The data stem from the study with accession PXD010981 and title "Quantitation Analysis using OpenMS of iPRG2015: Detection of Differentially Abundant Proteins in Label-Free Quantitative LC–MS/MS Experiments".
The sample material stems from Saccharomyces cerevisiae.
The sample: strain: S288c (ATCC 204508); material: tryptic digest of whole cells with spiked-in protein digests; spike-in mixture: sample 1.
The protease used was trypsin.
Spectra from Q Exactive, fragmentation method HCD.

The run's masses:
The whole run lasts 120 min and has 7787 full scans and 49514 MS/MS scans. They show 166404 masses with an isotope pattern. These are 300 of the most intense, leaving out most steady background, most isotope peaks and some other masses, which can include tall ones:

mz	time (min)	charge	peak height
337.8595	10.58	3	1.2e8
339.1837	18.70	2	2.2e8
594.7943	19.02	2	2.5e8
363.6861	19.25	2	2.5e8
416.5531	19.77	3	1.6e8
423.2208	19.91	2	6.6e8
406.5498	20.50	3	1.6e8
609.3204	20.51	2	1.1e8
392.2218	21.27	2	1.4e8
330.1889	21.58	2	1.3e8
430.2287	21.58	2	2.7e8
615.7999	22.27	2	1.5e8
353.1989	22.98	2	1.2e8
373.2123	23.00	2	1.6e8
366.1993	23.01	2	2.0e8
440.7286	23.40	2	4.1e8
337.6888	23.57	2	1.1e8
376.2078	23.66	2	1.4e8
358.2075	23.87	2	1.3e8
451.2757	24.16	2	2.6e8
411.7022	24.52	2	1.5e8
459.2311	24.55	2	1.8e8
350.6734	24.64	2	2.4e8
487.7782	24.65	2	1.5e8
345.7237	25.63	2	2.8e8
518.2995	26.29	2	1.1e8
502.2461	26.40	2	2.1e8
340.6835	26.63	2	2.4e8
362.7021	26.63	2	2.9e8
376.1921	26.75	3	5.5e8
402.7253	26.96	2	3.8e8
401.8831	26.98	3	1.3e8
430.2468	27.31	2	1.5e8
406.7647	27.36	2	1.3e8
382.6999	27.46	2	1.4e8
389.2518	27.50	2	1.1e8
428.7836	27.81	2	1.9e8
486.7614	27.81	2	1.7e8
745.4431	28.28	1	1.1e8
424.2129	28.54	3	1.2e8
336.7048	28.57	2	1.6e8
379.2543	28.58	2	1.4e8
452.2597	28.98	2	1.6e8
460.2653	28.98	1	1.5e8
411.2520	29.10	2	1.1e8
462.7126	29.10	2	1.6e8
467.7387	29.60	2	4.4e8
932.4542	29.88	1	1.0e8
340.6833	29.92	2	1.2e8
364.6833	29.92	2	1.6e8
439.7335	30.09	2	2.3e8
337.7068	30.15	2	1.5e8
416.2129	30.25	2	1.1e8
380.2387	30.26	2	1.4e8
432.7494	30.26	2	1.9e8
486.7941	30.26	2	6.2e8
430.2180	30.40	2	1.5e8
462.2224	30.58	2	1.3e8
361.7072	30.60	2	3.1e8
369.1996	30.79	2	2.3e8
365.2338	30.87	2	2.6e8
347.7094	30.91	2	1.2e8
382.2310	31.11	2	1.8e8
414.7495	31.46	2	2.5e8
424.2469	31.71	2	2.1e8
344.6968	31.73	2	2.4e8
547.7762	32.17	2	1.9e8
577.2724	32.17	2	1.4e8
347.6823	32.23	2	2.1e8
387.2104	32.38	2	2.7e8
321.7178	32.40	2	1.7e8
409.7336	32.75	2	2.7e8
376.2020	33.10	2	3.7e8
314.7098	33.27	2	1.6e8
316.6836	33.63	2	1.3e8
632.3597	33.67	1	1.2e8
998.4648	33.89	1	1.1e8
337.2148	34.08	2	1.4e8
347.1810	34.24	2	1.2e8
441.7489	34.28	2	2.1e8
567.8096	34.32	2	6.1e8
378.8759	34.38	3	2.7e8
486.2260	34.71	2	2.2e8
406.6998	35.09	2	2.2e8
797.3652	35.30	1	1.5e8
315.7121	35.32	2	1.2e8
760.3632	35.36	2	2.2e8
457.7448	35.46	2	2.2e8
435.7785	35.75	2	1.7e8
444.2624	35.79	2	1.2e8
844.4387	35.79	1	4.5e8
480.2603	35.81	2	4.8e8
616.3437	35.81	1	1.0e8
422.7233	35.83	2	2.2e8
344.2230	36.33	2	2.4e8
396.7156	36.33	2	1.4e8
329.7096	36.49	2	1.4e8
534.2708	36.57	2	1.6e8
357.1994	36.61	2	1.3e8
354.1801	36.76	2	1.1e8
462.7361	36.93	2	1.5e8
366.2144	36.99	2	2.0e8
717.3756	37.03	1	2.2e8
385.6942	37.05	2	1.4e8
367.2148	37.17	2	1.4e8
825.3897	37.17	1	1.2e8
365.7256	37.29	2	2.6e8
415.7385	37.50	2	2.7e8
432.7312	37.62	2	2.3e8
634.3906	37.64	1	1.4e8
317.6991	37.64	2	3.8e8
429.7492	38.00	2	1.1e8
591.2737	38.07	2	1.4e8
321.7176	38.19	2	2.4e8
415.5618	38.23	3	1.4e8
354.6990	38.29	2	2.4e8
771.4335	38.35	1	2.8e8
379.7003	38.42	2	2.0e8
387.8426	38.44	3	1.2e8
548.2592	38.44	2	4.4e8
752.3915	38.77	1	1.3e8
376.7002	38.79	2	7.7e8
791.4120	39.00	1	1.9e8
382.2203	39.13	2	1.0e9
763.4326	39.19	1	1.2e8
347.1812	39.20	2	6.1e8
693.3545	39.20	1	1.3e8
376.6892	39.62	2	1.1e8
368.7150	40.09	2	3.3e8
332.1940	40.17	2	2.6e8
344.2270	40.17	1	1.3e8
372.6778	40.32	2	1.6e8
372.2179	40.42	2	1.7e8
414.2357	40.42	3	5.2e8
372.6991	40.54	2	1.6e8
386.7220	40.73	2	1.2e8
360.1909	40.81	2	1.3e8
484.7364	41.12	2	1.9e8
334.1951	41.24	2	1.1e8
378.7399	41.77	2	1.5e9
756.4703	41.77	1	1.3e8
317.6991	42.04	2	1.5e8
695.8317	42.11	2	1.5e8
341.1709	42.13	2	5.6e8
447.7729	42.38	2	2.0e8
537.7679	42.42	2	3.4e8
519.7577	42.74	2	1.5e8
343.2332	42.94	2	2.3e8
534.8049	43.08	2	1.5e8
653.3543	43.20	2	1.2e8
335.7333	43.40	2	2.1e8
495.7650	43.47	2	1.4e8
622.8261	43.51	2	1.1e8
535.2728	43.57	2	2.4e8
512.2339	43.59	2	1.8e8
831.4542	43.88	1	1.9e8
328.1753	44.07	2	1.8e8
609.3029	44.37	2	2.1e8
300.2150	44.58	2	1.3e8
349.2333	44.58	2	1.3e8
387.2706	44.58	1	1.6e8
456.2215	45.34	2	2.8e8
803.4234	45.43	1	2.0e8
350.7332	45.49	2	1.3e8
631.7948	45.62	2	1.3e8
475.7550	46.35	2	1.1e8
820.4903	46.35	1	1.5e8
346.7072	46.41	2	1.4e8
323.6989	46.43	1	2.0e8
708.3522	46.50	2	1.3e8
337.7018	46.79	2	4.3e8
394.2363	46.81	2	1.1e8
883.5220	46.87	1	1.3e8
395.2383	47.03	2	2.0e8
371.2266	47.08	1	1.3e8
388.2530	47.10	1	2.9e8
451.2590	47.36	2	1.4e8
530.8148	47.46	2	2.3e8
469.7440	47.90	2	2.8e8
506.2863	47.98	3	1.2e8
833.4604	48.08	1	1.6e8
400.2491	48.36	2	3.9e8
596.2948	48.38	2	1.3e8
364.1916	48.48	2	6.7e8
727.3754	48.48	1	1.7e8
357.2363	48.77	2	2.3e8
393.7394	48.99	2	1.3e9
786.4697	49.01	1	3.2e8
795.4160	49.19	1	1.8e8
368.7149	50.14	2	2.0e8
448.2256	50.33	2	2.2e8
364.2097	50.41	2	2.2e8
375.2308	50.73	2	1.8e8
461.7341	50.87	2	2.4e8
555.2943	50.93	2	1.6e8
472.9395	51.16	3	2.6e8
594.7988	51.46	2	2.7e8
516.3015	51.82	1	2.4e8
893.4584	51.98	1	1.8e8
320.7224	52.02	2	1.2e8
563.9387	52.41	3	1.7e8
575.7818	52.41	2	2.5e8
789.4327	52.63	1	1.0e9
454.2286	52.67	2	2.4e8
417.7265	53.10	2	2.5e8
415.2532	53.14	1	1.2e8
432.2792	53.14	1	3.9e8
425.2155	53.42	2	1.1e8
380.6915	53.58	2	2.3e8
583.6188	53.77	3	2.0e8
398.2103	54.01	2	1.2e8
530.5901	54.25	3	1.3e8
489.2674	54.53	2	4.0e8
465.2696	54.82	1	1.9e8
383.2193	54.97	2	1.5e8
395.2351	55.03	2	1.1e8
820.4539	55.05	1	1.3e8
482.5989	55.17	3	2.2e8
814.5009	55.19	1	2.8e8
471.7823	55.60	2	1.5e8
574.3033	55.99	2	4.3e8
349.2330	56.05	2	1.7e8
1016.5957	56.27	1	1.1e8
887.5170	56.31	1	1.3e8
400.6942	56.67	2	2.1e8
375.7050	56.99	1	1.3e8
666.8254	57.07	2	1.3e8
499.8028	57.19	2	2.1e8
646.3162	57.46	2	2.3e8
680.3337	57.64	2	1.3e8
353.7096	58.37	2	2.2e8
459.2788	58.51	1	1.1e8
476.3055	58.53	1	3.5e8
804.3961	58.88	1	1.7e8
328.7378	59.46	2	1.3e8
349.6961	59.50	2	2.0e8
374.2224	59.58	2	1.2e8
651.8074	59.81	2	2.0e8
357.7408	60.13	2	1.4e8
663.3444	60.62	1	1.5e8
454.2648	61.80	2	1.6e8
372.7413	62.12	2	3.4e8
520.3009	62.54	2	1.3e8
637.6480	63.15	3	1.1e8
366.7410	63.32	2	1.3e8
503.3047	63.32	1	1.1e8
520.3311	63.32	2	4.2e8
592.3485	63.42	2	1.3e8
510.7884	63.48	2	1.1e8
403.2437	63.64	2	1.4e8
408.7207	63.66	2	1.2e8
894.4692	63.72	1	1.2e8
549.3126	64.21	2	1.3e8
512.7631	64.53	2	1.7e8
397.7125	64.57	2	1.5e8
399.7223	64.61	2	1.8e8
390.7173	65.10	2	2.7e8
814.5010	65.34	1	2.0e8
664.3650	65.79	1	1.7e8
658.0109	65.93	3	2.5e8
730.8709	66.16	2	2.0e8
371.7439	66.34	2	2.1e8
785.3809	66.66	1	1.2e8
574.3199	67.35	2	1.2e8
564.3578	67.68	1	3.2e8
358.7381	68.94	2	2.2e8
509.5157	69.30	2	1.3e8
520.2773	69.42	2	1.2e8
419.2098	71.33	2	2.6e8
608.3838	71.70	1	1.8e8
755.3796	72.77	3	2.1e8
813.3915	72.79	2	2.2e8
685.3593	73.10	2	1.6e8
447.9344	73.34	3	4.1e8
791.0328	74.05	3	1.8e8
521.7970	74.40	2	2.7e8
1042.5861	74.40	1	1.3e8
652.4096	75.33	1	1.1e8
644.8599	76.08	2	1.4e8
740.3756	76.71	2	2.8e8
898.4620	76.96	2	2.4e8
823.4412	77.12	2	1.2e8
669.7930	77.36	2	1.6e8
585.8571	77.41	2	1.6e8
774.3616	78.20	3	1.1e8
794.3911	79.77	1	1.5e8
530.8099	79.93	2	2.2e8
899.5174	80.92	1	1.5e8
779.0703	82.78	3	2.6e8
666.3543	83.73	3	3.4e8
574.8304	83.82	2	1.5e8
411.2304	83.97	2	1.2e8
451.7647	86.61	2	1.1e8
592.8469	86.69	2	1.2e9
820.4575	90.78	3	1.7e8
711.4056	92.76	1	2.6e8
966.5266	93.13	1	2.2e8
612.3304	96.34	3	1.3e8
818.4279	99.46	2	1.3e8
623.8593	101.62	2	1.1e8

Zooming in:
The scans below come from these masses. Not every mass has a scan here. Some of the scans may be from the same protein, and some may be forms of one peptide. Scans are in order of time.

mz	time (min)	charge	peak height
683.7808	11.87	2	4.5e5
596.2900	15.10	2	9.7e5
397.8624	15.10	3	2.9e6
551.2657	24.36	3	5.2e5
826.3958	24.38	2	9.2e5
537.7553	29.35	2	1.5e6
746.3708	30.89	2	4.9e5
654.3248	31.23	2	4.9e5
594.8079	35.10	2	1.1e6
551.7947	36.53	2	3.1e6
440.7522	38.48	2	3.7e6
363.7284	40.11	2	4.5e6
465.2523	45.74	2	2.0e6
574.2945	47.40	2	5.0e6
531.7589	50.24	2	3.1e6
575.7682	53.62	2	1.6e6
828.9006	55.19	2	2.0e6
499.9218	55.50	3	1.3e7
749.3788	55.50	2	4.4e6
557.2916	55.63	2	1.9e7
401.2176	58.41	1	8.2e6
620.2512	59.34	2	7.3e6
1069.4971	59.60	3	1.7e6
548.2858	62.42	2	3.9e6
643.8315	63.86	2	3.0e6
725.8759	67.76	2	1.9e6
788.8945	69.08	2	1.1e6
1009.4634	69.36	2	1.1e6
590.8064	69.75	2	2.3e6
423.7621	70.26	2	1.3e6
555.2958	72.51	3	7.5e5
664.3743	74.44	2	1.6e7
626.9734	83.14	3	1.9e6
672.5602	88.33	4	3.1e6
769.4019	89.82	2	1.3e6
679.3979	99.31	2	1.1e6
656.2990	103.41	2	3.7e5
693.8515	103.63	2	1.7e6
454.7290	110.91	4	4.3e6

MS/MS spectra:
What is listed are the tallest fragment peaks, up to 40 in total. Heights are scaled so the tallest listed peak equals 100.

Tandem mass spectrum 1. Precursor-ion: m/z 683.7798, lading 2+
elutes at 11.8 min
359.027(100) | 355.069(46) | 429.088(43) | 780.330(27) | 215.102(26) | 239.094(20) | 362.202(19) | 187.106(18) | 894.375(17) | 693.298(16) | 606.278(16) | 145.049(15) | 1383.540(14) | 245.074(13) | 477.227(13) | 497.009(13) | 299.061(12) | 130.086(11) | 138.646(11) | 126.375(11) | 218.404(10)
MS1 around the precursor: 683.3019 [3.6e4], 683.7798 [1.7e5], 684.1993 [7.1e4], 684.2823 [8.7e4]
Proposed sequence: VDEENSSEDSQK [secure]
Matched peaks: {"362.202": "y3+", "477.227": "y4+", "606.278": "y5+", "693.298": "y6+", "780.330": "y7+", "894.375": "y8+", "215.102": "b2+", "130.086": "y1-NH3+", "187.106": "a2+"}

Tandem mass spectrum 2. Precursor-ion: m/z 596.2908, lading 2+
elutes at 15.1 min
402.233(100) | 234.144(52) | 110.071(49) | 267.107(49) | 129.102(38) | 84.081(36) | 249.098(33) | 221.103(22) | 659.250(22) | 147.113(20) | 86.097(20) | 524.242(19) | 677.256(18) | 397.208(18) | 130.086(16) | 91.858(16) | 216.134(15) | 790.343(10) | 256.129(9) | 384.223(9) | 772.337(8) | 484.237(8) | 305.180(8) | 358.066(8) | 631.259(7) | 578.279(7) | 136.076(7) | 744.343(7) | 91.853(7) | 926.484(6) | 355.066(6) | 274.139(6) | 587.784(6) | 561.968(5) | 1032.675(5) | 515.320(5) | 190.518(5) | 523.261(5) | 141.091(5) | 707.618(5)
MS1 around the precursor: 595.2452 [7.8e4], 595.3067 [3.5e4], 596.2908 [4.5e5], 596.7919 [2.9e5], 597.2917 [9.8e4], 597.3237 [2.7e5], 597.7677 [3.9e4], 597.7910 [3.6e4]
Proposed sequence: EHTDGHIPASK [secure]
Matched peaks: {"147.113": "y1+", "234.144": "y2+", "305.180": "y3+", "402.233": "y4+", "515.320": "y5+", "267.107": "b2+", "677.256": "b6+", "790.343": "b7+", "129.102": "y1-H2O+", "130.086": "y1-NH3+", "216.134": "y2-H2O+", "384.223": "y4-H2O+", "523.261": "y10-NH3++", "249.098": "b2-H2O+", "659.250": "b6-H2O+", "772.337": "b7-H2O+", "587.784": "precursor-NH3++", "256.129": "int(PAS)", "84.081": "immonium K-NH3", "86.097": "immonium L/I", "110.071": "immonium H"}

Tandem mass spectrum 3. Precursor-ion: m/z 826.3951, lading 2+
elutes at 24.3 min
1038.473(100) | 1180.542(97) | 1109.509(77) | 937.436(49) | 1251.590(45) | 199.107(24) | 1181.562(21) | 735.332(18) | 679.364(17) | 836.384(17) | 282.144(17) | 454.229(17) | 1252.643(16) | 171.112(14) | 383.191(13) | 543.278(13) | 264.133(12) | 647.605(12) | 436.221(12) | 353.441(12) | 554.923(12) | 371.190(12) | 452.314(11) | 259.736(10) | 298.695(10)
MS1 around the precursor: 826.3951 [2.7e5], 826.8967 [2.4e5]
Proposed sequence: TPTTAAATTTSSNANSR [secure]
Matched peaks: {"735.332": "y7+", "836.384": "y8+", "937.436": "y9+", "1038.473": "y10+", "1109.509": "y11+", "1180.542": "y12+", "1251.590": "y13+", "199.107": "b2+", "543.278": "b6+", "282.144": "b3-H2O+", "383.191": "b4-H2O+", "454.229": "b5-H2O+", "171.112": "a2+", "371.190": "int(PTTA)"}

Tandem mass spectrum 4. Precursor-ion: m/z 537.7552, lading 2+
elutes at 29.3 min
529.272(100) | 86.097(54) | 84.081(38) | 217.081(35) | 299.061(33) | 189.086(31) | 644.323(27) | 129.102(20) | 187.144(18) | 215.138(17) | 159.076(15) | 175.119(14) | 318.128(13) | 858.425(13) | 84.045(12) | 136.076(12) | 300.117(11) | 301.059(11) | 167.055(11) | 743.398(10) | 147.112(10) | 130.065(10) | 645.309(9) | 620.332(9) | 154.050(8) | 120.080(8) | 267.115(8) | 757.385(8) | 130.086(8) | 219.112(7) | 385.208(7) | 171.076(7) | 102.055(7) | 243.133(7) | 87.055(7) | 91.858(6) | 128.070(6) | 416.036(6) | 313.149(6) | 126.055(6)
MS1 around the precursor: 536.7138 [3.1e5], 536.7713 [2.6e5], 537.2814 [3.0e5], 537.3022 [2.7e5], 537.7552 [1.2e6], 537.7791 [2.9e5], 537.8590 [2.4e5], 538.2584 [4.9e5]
Proposed sequence: SETLDPQER [secure]
Matched peaks: {"175.119": "y1+", "529.272": "y4+", "757.385": "y6+", "858.425": "y7+", "217.081": "b2+", "318.128": "b3+", "300.117": "b3-H2O+", "189.086": "a2+", "187.144": "int(TL-CO)", "215.138": "int(TL)", "84.045": "immonium E-H2O", "86.097": "immonium L/I", "102.055": "immonium E"}

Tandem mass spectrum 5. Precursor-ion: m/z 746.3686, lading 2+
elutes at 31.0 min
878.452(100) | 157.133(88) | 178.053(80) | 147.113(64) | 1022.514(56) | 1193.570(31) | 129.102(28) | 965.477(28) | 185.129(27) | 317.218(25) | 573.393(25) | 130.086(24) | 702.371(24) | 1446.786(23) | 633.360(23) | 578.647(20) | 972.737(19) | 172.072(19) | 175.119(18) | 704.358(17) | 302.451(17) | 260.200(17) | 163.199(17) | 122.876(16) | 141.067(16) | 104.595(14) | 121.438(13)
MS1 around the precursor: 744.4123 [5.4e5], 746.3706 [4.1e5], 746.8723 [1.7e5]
Proposed sequence: ALNGNGSGSTNTTGLK [secure]
Matched peaks: {"147.113": "y1+", "260.200": "y2+", "317.218": "y3+", "633.360": "y6+", "878.452": "y9+", "965.477": "y10+", "1022.514": "y11+", "1193.570": "y13+", "185.129": "b2+", "129.102": "y1-H2O+", "130.086": "y1-NH3+", "157.133": "a2+", "172.072": "int(NG)"}

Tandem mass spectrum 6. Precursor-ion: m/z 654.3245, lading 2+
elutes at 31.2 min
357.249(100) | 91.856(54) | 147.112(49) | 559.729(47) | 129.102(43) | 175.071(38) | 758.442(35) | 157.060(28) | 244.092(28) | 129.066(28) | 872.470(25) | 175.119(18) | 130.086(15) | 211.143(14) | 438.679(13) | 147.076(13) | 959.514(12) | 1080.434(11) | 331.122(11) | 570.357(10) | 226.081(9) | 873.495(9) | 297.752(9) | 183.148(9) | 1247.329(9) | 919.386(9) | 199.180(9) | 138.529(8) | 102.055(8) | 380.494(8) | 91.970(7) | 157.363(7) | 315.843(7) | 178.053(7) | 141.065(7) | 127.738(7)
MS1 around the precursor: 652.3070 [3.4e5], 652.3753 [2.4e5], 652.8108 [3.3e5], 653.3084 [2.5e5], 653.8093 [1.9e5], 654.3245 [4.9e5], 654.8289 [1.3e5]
Proposed sequence: SSSSSNSTNVPIK [secure]
Matched peaks: {"147.112": "y1+", "357.249": "y3+", "570.357": "y5+", "758.442": "y7+", "959.514": "y9+", "175.071": "b2+", "129.102": "y1-H2O+", "130.086": "y1-NH3+", "157.060": "b2-H2O+", "244.092": "b3-H2O+", "331.122": "b4-H2O+", "147.076": "a2+", "183.148": "int(PI-CO)", "211.143": "int(PI)"}

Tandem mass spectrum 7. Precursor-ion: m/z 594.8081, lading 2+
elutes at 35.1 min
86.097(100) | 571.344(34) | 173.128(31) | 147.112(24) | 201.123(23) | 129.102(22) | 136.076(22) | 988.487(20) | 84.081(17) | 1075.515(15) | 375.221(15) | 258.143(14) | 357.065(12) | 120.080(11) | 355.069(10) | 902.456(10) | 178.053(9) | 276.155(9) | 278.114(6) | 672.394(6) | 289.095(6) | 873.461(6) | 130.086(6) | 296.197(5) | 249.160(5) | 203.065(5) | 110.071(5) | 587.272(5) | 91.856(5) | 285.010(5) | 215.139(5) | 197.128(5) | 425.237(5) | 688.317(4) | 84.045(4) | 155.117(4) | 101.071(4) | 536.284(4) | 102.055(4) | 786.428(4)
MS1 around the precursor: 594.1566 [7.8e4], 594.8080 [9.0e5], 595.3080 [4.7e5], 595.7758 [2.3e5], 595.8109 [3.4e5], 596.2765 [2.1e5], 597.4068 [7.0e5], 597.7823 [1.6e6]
Proposed sequence: LSDSNTPVVEK [secure]
Matched peaks: {"147.112": "y1+", "276.155": "y2+", "375.221": "y3+", "571.344": "y5+", "672.394": "y6+", "786.428": "y7+", "873.461": "y8+", "988.487": "y9+", "1075.515": "y10+", "201.123": "b2+", "129.102": "y1-H2O+", "130.086": "y1-NH3+", "258.143": "y2-H2O+", "173.128": "a2+", "197.128": "int(PV)", "203.065": "int(SD)", "296.197": "int(PVV)", "425.237": "int(PVVE)", "84.045": "immonium E-H2O", "84.081": "immonium K-NH3", "86.097": "immonium L/I", "102.055": "immonium E"}

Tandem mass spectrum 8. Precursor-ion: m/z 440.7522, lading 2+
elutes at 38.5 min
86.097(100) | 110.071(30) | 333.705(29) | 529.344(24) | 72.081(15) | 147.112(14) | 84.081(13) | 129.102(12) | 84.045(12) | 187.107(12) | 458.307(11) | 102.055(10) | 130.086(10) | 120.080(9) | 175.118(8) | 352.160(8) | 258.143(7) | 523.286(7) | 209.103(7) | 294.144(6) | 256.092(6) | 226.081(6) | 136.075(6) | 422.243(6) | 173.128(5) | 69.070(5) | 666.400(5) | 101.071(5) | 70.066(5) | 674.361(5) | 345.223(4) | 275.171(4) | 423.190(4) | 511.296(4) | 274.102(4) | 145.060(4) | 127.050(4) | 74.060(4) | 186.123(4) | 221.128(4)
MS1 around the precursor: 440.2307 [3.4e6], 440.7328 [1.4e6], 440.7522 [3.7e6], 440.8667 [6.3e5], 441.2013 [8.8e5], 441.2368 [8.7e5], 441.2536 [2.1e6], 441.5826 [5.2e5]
Proposed sequence: DVHAIGIR [secure]
Matched peaks: {"175.118": "y1+", "345.223": "y3+", "458.307": "y4+", "529.344": "y5+", "666.400": "y6+", "333.705": "y6++", "352.160": "b3+", "187.107": "a2+", "209.103": "int(HA)", "72.081": "immonium V", "86.097": "immonium L/I", "110.071": "immonium H"}

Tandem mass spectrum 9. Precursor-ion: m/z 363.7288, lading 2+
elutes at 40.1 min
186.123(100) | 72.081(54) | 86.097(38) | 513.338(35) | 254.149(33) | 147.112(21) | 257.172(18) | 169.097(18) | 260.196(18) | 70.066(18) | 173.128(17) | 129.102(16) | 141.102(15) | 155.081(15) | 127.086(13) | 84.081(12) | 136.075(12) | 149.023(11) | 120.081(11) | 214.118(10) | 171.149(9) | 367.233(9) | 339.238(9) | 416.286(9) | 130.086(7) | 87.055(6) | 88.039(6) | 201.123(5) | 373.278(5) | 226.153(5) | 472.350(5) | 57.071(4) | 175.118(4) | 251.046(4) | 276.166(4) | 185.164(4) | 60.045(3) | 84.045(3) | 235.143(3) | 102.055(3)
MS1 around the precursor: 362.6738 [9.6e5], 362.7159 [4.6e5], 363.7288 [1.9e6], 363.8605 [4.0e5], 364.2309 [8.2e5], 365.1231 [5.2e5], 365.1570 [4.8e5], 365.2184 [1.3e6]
Proposed sequence: NVPGVLK [probable]
Matched peaks: {"147.112": "y1+", "260.196": "y2+", "416.286": "y4+", "513.338": "y5+", "257.172": "y5++", "214.118": "b2+", "129.102": "y1-H2O+", "130.086": "y1-NH3+", "87.055": "a1+", "186.123": "a2+", "127.086": "int(PG-CO)", "155.081": "int(PG)", "254.149": "int(VPG)", "367.233": "int(PGVL)", "70.066": "immonium P", "72.081": "immonium V", "84.081": "immonium K-NH3", "86.097": "immonium L/I"}

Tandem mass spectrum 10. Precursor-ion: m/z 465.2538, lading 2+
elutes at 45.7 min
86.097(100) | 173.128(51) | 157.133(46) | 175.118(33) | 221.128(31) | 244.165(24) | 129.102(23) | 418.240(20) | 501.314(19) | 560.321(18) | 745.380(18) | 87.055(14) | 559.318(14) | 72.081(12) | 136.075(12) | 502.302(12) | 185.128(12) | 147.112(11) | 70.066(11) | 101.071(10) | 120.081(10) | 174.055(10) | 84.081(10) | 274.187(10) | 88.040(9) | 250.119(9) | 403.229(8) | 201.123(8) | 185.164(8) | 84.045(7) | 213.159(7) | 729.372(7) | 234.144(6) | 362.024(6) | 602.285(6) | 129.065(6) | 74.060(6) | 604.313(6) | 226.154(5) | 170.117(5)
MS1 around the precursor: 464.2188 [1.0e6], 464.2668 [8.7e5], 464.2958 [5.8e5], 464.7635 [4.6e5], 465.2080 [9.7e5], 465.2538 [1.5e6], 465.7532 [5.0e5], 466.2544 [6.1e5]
Proposed sequence: AINEVLDR [uncertain]
Matched peaks: {"175.118": "y1+", "403.229": "y3+", "502.302": "y4+", "745.380": "y6+", "185.128": "b2+", "157.133": "a2+", "72.081": "immonium V", "84.045": "immonium E-H2O", "86.097": "immonium L/I", "87.055": "immonium N", "88.040": "immonium D"}

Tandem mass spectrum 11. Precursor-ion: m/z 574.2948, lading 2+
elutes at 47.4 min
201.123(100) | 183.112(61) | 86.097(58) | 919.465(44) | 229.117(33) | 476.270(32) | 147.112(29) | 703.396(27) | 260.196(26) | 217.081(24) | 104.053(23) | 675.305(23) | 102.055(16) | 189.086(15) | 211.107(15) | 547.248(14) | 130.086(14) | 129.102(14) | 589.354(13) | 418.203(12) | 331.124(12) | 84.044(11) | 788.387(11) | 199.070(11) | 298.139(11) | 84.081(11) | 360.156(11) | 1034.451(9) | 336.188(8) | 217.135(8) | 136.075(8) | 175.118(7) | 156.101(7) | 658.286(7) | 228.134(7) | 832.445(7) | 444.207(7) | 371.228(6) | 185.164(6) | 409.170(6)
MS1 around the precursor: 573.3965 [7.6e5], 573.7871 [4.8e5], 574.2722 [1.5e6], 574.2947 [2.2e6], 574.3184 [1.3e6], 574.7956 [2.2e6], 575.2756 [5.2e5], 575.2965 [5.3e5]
Proposed sequence: EVSENLSEIK [secure]
Matched peaks: {"147.112": "y1+", "260.196": "y2+", "476.270": "y4+", "589.354": "y5+", "703.396": "y6+", "832.445": "y7+", "919.465": "y8+", "229.117": "b2+", "129.102": "y1-H2O+", "130.086": "y1-NH3+", "371.228": "y3-H2O+", "211.107": "b2-H2O+", "298.139": "b3-H2O+", "102.055": "a1+", "201.123": "a2+", "189.086": "int(SE-CO)", "199.070": "int(SE-H2O)", "217.081": "int(SE)", "228.134": "int(NL)", "331.124": "int(SEN)", "444.207": "int(SENL)", "84.044": "immonium E-H2O", "84.081": "immonium K-NH3", "86.097": "immonium L/I"}

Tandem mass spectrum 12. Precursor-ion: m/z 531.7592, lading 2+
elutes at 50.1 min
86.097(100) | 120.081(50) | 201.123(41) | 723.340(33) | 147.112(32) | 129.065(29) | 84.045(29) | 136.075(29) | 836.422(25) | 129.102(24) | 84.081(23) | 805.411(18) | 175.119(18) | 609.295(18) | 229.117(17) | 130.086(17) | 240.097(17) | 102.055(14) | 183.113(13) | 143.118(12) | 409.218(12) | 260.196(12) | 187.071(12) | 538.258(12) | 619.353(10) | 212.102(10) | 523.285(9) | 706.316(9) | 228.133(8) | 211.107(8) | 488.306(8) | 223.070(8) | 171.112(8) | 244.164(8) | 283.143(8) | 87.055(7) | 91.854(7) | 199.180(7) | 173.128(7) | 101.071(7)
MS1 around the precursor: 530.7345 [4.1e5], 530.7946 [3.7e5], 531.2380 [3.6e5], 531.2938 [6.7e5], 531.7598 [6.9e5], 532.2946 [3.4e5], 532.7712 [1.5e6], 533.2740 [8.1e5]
Proposed sequence: EQGEMDIIK [secure]
Matched peaks: {"147.112": "y1+", "260.196": "y2+", "488.306": "y4+", "619.353": "y5+", "805.411": "y7+", "129.102": "y1-H2O+", "130.086": "y1-NH3+", "240.097": "b2-H2O+", "102.055": "a1+", "84.045": "immonium E-H2O", "84.081": "immonium K-NH3", "86.097": "immonium L/I", "101.071": "immonium Q"}

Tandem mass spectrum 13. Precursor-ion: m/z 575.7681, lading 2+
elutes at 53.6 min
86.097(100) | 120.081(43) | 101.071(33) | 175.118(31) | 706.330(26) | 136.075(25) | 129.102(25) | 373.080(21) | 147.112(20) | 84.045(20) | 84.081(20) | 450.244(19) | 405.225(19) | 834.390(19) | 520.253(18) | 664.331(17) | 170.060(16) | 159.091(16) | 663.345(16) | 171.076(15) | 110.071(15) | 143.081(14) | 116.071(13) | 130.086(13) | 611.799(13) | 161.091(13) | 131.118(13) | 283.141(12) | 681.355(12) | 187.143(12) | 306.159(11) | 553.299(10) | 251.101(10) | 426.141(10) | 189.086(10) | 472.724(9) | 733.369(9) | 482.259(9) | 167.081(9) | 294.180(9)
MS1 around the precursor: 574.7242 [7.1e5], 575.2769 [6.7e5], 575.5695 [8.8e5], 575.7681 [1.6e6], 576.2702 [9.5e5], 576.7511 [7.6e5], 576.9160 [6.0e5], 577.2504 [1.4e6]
Proposed sequence: STQQWDVMR [secure]
Matched peaks: {"175.118": "y1+", "306.159": "y2+", "405.225": "y3+", "520.253": "y4+", "706.330": "y5+", "834.390": "y6+", "189.086": "b2+", "472.724": "y7-H2O++", "171.076": "b2-H2O+", "161.091": "a2+", "84.045": "immonium Q-NH3", "101.071": "immonium Q", "159.091": "immonium W"}

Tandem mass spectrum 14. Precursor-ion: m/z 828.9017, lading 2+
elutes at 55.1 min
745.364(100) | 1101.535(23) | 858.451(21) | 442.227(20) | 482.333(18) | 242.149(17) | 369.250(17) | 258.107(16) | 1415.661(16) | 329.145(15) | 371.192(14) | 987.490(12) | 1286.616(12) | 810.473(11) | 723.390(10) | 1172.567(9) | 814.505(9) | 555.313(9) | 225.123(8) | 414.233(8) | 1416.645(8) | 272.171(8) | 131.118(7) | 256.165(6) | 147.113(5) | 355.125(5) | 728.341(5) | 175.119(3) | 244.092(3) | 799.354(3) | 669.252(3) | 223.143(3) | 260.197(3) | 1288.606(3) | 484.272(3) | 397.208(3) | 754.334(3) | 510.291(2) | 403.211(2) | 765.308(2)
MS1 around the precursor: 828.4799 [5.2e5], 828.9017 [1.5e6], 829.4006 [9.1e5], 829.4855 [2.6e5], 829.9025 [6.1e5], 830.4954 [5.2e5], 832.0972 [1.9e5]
Proposed sequence: IQENANEIPTGSMPR [secure]
Matched peaks: {"175.119": "y1+", "272.171": "y2+", "403.211": "y3+", "745.364": "y7+", "858.451": "y8+", "987.490": "y9+", "1101.535": "y10+", "1172.567": "y11+", "1286.616": "y12+", "1415.661": "y13+", "242.149": "b2+", "371.192": "b3+", "799.354": "b7+", "728.341": "y7-NH3+", "225.123": "b2-NH3+", "244.092": "int(EN)", "258.107": "int(QE)"}

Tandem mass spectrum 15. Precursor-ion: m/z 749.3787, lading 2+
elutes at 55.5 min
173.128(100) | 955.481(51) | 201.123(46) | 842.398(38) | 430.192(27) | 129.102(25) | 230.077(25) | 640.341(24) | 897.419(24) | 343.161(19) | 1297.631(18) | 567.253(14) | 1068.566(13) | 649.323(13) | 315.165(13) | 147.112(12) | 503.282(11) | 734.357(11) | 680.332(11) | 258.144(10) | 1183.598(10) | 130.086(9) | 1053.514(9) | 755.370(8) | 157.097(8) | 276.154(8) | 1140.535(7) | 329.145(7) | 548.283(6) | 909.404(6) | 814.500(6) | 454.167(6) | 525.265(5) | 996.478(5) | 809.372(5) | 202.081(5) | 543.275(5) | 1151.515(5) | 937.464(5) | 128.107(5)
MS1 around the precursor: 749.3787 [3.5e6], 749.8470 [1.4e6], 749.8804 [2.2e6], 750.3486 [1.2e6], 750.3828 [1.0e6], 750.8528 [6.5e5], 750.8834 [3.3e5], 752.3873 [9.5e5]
Proposed sequence: TVNDILSDHNIEK [secure]
Matched peaks: {"147.112": "y1+", "276.154": "y2+", "503.282": "y4+", "640.341": "y5+", "755.370": "y6+", "842.398": "y7+", "955.481": "y8+", "1068.566": "y9+", "1183.598": "y10+", "1297.631": "y11+", "649.323": "y11++", "201.123": "b2+", "315.165": "b3+", "430.192": "b4+", "543.275": "b5+", "129.102": "y1-H2O+", "130.086": "y1-NH3+", "258.144": "y2-H2O+", "937.464": "y8-H2O+", "525.265": "b5-H2O+", "173.128": "a2+", "202.081": "int(ND-CO)", "230.077": "int(ND)", "329.145": "int(VND)", "343.161": "int(NDI)", "454.167": "int(SDHN)"}

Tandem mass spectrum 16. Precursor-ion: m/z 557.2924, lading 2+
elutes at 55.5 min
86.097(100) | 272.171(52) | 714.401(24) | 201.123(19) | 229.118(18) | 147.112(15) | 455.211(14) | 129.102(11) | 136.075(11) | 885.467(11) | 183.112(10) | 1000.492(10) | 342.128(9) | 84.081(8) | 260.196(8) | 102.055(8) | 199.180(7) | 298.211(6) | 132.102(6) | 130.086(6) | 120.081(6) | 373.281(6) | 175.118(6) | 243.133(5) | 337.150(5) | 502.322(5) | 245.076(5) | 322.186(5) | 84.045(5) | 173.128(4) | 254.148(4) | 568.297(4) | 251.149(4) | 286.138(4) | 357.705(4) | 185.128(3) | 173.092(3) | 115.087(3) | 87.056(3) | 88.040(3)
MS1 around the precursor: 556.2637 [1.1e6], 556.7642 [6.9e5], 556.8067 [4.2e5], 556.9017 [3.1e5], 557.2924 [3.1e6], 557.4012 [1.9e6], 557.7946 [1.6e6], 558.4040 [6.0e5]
Proposed sequence: IDGNPDELIK [secure]
Matched peaks: {"147.112": "y1+", "260.196": "y2+", "373.281": "y3+", "502.322": "y4+", "714.401": "y6+", "357.705": "y6++", "885.467": "y8+", "1000.492": "y9+", "229.118": "b2+", "286.138": "b3+", "129.102": "y1-H2O+", "130.086": "y1-NH3+", "201.123": "a2+", "243.133": "int(EL)", "245.076": "int(DE)", "342.128": "int(PDE)", "455.211": "int(PDEL)", "568.297": "int(PDELI)", "84.045": "immonium E-H2O", "84.081": "immonium K-NH3", "86.097": "immonium L/I", "87.056": "immonium N", "88.040": "immonium D", "102.055": "immonium E"}

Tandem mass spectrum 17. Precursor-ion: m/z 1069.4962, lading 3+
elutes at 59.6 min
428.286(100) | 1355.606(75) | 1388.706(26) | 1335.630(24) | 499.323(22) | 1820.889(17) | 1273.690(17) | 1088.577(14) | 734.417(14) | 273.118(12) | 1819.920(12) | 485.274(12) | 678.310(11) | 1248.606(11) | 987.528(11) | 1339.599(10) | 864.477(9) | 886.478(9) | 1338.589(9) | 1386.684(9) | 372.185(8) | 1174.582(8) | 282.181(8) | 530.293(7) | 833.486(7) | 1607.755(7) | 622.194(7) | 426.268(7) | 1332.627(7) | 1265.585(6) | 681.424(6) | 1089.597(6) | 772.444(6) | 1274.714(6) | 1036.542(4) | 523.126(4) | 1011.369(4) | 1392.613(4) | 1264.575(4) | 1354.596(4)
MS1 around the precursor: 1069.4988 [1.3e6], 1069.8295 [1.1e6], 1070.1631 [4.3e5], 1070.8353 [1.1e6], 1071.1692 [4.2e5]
Proposed sequence: not identified

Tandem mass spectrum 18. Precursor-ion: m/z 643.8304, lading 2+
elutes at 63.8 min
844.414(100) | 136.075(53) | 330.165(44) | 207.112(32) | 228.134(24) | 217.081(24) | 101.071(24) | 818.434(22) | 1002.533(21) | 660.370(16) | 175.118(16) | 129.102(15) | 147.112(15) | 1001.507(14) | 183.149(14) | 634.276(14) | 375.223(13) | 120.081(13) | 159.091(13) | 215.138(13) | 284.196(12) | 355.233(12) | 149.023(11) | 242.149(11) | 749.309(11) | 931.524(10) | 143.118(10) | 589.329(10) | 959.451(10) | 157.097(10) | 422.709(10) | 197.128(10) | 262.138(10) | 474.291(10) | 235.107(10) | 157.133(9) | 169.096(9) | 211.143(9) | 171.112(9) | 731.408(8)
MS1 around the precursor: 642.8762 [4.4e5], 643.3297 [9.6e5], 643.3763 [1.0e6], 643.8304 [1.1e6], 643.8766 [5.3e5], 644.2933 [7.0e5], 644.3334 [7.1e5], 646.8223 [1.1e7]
Proposed sequence: TDIIPIASGEDR [probable]
Matched peaks: {"175.118": "y1+", "634.276": "y6+", "844.414": "y8+", "422.709": "y8++", "217.081": "b2+", "330.165": "b3+"}
Apparently also in the isolation window: IGIALTQTNNIK/2 at m/z 643.38, with y1+ 147.112, b2+ 171.112, b3+ 284.196, b4+ 355.233, y5+ 589.329, y7+ 818.434, y8+ 931.524

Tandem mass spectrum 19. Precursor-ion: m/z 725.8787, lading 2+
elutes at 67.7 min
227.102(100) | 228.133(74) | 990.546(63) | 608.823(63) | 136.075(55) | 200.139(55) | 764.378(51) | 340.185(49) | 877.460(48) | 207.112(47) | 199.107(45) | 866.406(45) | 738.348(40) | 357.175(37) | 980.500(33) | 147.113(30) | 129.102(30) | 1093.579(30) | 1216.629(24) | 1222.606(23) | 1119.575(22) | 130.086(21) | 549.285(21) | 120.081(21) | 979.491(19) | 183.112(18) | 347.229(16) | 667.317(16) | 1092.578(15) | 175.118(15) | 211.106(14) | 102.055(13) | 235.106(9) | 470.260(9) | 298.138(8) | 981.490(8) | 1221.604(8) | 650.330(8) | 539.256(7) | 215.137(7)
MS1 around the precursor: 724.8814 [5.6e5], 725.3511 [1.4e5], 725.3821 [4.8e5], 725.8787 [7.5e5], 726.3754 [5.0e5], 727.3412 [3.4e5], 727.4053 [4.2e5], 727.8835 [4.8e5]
Proposed sequence: YAPELLNTSDSLK [probable]
Matched peaks: {"147.113": "y1+", "347.229": "y3+", "549.285": "y5+", "650.330": "y6+", "764.378": "y7+", "877.460": "y8+", "990.546": "y9+", "1119.575": "y10+", "1216.629": "y11+", "608.823": "y11++", "235.106": "b2+", "129.102": "y1-H2O+", "130.086": "y1-NH3+", "207.112": "a2+", "298.138": "int(APE)", "340.185": "int(PEL)", "470.260": "int(ELLN)", "102.055": "immonium E", "136.075": "immonium Y"}

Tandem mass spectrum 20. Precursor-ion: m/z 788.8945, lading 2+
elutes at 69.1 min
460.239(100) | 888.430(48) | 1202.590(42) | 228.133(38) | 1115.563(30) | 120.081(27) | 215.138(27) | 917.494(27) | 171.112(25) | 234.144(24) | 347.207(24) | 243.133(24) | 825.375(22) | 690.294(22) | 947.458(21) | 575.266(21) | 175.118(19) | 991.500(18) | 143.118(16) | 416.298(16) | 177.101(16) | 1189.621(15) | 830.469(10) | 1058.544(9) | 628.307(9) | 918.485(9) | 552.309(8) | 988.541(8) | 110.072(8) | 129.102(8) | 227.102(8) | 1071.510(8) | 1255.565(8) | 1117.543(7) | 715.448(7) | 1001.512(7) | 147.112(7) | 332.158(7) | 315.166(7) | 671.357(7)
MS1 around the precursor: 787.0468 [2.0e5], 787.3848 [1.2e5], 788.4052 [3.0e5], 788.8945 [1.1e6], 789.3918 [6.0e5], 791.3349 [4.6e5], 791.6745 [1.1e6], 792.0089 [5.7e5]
Proposed sequence: VAGFSGGLVVDDPESK [secure]
Matched peaks: {"147.112": "y1+", "234.144": "y2+", "460.239": "y4+", "575.266": "y5+", "690.294": "y6+", "888.430": "y8+", "1001.512": "y9+", "1058.544": "y10+", "1115.563": "y11+", "1202.590": "y12+", "171.112": "b2+", "228.133": "b3+", "1117.543": "b12+", "129.102": "y1-H2O+", "671.357": "b8-H2O+", "143.118": "a2+", "227.102": "int(PE)", "315.166": "int(SGGL)", "120.081": "immonium F"}

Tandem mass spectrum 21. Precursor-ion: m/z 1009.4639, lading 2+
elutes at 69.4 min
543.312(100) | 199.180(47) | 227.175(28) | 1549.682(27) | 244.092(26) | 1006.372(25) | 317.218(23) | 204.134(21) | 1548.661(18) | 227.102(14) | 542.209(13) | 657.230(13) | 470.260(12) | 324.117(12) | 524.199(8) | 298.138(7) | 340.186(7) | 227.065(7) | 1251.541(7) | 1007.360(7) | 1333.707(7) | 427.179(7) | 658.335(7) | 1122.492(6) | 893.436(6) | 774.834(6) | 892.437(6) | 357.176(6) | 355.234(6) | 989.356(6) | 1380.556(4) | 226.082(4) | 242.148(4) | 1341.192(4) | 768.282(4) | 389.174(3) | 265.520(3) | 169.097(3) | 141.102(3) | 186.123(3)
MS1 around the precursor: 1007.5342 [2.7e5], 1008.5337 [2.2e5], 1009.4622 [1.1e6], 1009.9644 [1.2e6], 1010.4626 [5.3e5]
Proposed sequence: IIQDPAEEDDSFDPEIGK [secure]
Matched peaks: {"204.134": "y2+", "317.218": "y3+", "543.312": "y5+", "658.335": "y6+", "892.437": "y8+", "1122.492": "y10+", "1251.541": "y11+", "1548.661": "y14+", "774.834": "y14++", "227.175": "b2+", "355.234": "b3+", "470.260": "b4+", "186.123": "y2-H2O+", "199.180": "a2+", "141.102": "int(PA-CO)", "169.097": "int(PA)", "227.102": "int(PE)", "242.148": "int(IQ)", "244.092": "int(QD)", "298.138": "int(PAE)", "340.186": "int(PEI)", "357.176": "int(IQD)", "427.179": "int(PAEE)", "542.209": "int(PAEED)", "657.230": "int(PAEEDD)", "893.436": "y8+ isotope"}

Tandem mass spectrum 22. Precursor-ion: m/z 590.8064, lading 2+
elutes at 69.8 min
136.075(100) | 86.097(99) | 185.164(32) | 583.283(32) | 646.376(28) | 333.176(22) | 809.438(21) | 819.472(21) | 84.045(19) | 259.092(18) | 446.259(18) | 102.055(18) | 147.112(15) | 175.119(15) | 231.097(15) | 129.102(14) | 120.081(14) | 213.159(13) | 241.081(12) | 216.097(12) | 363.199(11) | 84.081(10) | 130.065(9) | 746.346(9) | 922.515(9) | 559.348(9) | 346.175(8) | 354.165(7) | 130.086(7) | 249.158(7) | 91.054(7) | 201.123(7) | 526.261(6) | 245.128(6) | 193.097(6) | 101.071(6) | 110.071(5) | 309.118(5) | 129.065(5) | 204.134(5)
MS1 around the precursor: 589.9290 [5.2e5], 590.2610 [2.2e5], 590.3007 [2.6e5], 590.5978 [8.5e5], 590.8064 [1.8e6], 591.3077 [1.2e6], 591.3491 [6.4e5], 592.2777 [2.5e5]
Proposed sequence: EELYSIIGEK [secure]
Matched peaks: {"147.112": "y1+", "333.176": "y3+", "446.259": "y4+", "559.348": "y5+", "646.376": "y6+", "809.438": "y7+", "922.515": "y8+", "259.092": "b2+", "129.102": "y1-H2O+", "130.086": "y1-NH3+", "241.081": "b2-H2O+", "354.165": "b3-H2O+", "102.055": "a1+", "231.097": "a2+", "201.123": "int(SI)", "84.045": "immonium E-H2O", "84.081": "immonium K-NH3", "86.097": "immonium L/I", "136.075": "immonium Y"}

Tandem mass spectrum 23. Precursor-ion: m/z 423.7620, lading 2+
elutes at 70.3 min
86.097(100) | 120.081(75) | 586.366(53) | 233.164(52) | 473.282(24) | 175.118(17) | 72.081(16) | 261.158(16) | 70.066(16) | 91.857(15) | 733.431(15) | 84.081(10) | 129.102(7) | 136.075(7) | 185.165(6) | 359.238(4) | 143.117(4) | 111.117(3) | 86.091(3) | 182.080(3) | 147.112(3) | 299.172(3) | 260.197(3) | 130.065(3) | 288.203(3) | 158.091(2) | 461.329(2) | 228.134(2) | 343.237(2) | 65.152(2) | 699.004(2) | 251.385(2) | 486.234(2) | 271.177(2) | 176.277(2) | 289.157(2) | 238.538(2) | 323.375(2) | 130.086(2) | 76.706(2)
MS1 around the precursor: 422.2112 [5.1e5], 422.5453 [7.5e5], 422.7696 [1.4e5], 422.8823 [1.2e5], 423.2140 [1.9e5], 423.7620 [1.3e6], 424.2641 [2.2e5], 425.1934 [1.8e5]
Proposed sequence: LFLNAIR [secure]
Matched peaks: {"175.118": "y1+", "288.203": "y2+", "359.238": "y3+", "473.282": "y4+", "586.366": "y5+", "733.431": "y6+", "261.158": "b2+", "158.091": "y1-NH3+", "271.177": "y2-NH3+", "233.164": "a2+", "228.134": "int(LN)", "299.172": "int(LNA)", "86.097": "immonium L/I", "120.081": "immonium F"}

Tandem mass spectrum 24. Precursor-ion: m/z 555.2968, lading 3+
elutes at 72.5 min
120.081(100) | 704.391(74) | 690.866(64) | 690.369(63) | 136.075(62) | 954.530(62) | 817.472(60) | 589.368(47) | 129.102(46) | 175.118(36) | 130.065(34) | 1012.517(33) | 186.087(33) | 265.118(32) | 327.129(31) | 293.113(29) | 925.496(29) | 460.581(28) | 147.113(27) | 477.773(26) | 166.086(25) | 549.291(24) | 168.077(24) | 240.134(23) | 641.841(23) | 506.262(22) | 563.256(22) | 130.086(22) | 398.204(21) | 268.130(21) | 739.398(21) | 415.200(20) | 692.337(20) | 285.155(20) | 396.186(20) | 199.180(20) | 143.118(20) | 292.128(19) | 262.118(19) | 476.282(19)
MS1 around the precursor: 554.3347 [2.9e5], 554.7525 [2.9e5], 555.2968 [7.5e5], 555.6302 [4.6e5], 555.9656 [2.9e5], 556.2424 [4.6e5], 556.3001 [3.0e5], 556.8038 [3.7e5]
Proposed sequence: QGVPDNVHIDLLTSR [secure]
Matched peaks: {"175.118": "y1+", "476.282": "y4+", "589.368": "y5+", "704.391": "y6+", "817.472": "y7+", "954.530": "y8+", "477.773": "y8++", "641.841": "y11++", "690.369": "y12++", "460.581": "y12+++", "186.087": "b2+", "285.155": "b3+", "168.077": "b2-H2O+", "268.130": "b3-NH3+", "692.337": "b7-H2O+", "415.200": "b8-H2O++", "549.291": "precursor-H2O+++", "327.129": "int(PDN)", "563.256": "int(PDNVH)", "690.866": "y12++ isotope"}

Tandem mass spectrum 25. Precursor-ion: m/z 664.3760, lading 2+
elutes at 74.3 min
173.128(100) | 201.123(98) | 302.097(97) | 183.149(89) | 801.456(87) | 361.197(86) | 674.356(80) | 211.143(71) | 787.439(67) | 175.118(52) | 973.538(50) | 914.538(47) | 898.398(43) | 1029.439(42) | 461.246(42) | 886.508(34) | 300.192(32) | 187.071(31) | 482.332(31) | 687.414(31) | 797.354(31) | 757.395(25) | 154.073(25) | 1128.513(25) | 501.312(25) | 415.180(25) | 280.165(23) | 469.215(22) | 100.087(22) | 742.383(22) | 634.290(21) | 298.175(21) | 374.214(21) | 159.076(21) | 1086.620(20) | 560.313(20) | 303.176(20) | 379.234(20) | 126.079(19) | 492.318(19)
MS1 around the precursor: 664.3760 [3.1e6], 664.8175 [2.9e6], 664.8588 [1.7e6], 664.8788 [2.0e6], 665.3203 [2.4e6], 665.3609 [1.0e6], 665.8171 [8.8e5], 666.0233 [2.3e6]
Proposed sequence: none found

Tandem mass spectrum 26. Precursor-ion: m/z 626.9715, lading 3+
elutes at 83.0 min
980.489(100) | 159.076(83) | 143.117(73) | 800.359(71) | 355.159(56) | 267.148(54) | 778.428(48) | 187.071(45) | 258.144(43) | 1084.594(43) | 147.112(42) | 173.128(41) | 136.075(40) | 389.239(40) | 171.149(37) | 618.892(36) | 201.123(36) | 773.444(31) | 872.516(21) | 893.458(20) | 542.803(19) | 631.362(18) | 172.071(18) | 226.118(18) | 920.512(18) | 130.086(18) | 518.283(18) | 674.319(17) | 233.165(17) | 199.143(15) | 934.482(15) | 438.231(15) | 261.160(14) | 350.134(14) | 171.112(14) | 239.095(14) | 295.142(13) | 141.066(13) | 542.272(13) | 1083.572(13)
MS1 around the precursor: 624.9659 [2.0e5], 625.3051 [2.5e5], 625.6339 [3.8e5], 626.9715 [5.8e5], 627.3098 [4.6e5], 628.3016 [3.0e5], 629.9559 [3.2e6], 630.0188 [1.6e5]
Proposed sequence: DAMKPQEVSDFLELEK [probable]
Matched peaks: {"147.112": "y1+", "389.239": "y3+", "518.283": "y4+", "631.362": "y5+", "778.428": "y6+", "893.458": "y7+", "980.489": "y8+", "187.071": "b2+", "800.359": "b7+", "130.086": "y1-NH3+", "258.144": "y2-H2O+", "438.231": "y7-H2O++", "159.076": "a2+", "226.118": "int(PQ)", "233.165": "int(FL-CO)", "261.160": "int(FL)", "350.134": "int(SDF)", "355.159": "int(PQE)"}

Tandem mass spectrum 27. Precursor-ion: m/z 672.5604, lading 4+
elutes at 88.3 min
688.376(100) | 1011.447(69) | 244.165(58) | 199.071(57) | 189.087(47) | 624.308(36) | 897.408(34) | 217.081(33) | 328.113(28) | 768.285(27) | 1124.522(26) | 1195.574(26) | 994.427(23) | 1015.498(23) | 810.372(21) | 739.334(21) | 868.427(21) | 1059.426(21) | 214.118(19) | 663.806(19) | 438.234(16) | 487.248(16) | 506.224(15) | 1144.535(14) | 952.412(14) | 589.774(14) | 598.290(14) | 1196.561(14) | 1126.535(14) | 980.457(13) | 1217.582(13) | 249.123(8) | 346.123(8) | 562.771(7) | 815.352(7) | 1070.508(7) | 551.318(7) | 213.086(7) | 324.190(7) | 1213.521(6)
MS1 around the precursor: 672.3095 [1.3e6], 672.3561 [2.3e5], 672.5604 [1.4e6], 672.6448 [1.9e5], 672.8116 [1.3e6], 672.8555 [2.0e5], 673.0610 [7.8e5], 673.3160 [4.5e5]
Proposed sequence: no peptide assigned

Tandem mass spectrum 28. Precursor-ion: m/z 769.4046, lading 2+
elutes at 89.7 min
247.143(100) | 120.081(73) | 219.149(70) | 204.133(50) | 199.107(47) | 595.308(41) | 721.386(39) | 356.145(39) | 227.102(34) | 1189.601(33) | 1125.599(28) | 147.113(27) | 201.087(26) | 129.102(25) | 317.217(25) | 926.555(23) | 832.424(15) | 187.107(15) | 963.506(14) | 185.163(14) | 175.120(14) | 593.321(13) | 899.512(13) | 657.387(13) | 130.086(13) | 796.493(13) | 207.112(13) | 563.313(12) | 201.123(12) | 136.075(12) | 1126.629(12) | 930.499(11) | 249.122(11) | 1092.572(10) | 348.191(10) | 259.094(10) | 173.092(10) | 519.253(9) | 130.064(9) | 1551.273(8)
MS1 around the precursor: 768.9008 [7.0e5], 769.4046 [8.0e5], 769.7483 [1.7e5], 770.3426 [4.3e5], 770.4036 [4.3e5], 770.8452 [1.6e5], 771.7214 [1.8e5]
Proposed sequence: none found

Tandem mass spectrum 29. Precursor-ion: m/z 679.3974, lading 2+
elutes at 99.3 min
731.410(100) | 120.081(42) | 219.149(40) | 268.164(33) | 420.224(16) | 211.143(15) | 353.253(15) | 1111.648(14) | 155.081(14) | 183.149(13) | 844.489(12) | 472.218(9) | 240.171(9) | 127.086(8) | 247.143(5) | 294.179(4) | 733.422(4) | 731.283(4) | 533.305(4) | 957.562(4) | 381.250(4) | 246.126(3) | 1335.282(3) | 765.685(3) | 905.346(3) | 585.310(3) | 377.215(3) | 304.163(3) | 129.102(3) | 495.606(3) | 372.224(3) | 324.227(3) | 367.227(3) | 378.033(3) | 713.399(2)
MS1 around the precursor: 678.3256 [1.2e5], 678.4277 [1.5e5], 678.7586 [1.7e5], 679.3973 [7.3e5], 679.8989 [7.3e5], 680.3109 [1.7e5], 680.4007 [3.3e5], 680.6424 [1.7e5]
Proposed sequence: FVGPLIPTIC[+57.0215]LK [secure]
Matched peaks: {"420.224": "y3+", "533.305": "y4+", "731.410": "y6+", "844.489": "y7+", "957.562": "y8+", "1111.648": "y10+", "247.143": "b2+", "304.163": "b3+", "129.102": "y1-H2O+", "713.399": "y6-H2O+", "219.149": "a2+", "127.086": "int(GP-CO)", "155.081": "int(GP)", "183.149": "int(PL-CO)", "211.143": "int(PL)", "268.164": "int(GPL)", "324.227": "int(PLI)", "472.218": "int(PTIC[+57.0215])", "120.081": "immonium F"}

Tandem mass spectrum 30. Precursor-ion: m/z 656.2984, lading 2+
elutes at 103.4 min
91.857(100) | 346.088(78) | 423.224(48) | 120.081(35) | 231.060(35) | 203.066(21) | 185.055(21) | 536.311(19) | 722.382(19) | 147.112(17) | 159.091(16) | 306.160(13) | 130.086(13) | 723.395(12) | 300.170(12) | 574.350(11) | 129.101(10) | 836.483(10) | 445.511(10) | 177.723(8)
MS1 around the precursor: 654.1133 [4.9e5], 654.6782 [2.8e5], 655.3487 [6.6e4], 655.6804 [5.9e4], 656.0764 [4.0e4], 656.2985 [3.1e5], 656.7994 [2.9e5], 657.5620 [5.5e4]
Proposed sequence: DDDMLWIFEK [secure]
Matched peaks: {"147.112": "y1+", "423.224": "y3+", "536.311": "y4+", "722.382": "y5+", "231.060": "b2+", "346.088": "b3+", "129.101": "y1-H2O+", "130.086": "y1-NH3+", "203.066": "a2+", "300.170": "int(LW)", "120.081": "immonium F", "159.091": "immonium W"}

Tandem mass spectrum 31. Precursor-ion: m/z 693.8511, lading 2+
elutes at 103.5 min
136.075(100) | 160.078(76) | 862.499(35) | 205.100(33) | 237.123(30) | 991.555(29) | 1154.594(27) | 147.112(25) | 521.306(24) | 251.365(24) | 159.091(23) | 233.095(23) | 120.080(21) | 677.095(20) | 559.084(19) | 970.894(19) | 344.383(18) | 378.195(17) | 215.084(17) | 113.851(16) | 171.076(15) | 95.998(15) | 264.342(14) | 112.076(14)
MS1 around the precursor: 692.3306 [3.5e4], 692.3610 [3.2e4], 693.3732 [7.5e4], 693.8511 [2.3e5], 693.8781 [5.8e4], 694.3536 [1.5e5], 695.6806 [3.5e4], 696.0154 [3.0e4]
Proposed sequence: MTYEELVNFLK [secure]
Matched peaks: {"147.112": "y1+", "521.306": "y4+", "862.499": "y7+", "1154.594": "y9+", "233.095": "b2+", "215.084": "b2-H2O+", "205.100": "a2+", "120.080": "immonium F", "136.075": "immonium Y"}

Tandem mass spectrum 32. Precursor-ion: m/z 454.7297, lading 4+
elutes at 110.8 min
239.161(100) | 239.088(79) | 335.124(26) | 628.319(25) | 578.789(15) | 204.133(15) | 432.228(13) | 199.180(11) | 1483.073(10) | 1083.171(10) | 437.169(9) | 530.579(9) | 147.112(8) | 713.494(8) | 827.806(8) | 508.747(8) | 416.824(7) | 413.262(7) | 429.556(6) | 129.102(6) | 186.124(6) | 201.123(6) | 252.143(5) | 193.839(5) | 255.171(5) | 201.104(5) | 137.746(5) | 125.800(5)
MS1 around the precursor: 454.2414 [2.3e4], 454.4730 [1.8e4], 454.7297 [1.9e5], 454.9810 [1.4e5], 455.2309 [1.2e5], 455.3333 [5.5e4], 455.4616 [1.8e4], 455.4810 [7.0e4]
Proposed sequence: unidentified

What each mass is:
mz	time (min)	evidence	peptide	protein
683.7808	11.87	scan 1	VDEENSSEDSQK	TIM54
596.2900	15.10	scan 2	EHTDGHIPASK	SBP1
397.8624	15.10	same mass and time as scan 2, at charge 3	EHTDGHIPASK	SBP1
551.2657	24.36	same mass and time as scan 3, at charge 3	TPTTAAATTTSSNANSR	NOT3
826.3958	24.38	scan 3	TPTTAAATTTSSNANSR	NOT3
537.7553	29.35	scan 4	SETLDPQER	NOT3
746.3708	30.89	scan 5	ALNGNGSGSTNTTGLK	ECM32
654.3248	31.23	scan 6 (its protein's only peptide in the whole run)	SSSSSNSTNVPIK	SET1 (rests on one peptide)
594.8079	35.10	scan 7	LSDSNTPVVEK	RLF2
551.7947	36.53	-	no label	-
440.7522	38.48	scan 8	DVHAIGIR	SER33 (or a close relative)
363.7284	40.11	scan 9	NVPGVLK	SER33 (or a close relative)
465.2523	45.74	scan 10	AINEVLDR (uncertain)	CDC9, if the peptide is right
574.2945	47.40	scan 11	EVSENLSEIK	RRP15
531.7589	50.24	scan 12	EQGEMDIIK	AIM41
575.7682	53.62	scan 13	STQQWDVMR	NOT3
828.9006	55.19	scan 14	IQENANEIPTGSMPR	MCM6
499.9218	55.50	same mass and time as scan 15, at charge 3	TVNDILSDHNIEK	SER33
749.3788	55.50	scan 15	TVNDILSDHNIEK	SER33
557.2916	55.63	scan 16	IDGNPDELIK	PRE5
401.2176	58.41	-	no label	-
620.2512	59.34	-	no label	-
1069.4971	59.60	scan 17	no label	-
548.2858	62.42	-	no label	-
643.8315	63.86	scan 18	TDIIPIASGEDR	RRP15
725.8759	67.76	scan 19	YAPELLNTSDSLK	MCM6
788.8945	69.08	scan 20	VAGFSGGLVVDDPESK	BUD23
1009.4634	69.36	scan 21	IIQDPAEEDDSFDPEIGK	TIM54
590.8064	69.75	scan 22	EELYSIIGEK	ARF3
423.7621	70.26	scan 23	LFLNAIR	UBR1
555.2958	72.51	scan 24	QGVPDNVHIDLLTSR	UBR1
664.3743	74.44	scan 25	no label	-
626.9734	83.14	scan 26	DAMKPQEVSDFLELEK	ARF3
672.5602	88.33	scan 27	no label	-
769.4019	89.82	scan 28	no label	-
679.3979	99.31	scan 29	FVGPLIPTIC[+57.0215]LK	RLF2
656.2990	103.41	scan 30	DDDMLWIFEK	REB1
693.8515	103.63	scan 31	MTYEELVNFLK	PCS60
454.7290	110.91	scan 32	no label	-

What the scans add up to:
- Scans 1 and 21: 2 peptides of Mitochondrial import inner membrane translocase subunit TIM54 (TIM54, P47045). These scans cover residues 183-200 and 317-328 of its 478 residues.
- Scans 3, 4 and 13: 3 peptides of General negative regulator of transcription subunit 3 (NOT3, P06102). These scans cover residues 111-119, 431-447 and 664-672 of its 836 residues.
- Scans 7 and 29: 2 peptides of Chromatin assembly factor 1 subunit A (RLF2, Q12495). These scans cover residues 237-247 and 445-456 of its 606 residues.
- Scans 8, 9 and 15: 3 peptides of D-3-phosphoglycerate dehydrogenase 2 (SER33, P40510). These scans cover residues 100-107 and 406-425 of its 469 residues. 2 of the peptides could also come from a close relative.
- Scans 11 and 18: 2 peptides of Ribosomal RNA-processing protein 15 (RRP15, Q06511). These scans cover residues 161-172 and 211-220 of its 250 residues.
- Scans 14 and 19: 2 peptides of DNA replication licensing factor MCM6 (MCM6, P53091). These scans cover residues 192-204 and 361-375 of its 1017 residues.
- Scans 22 and 26: 2 peptides of ADP-ribosylation factor 3 (ARF3, P40994). These scans cover residues 105-114 and 132-147 of its 183 residues.
- Scans 23 and 24: 2 peptides of E3 ubiquitin-protein ligase UBR1 (UBR1, P19812). These scans cover residues 332-346 and 718-724 of its 1950 residues.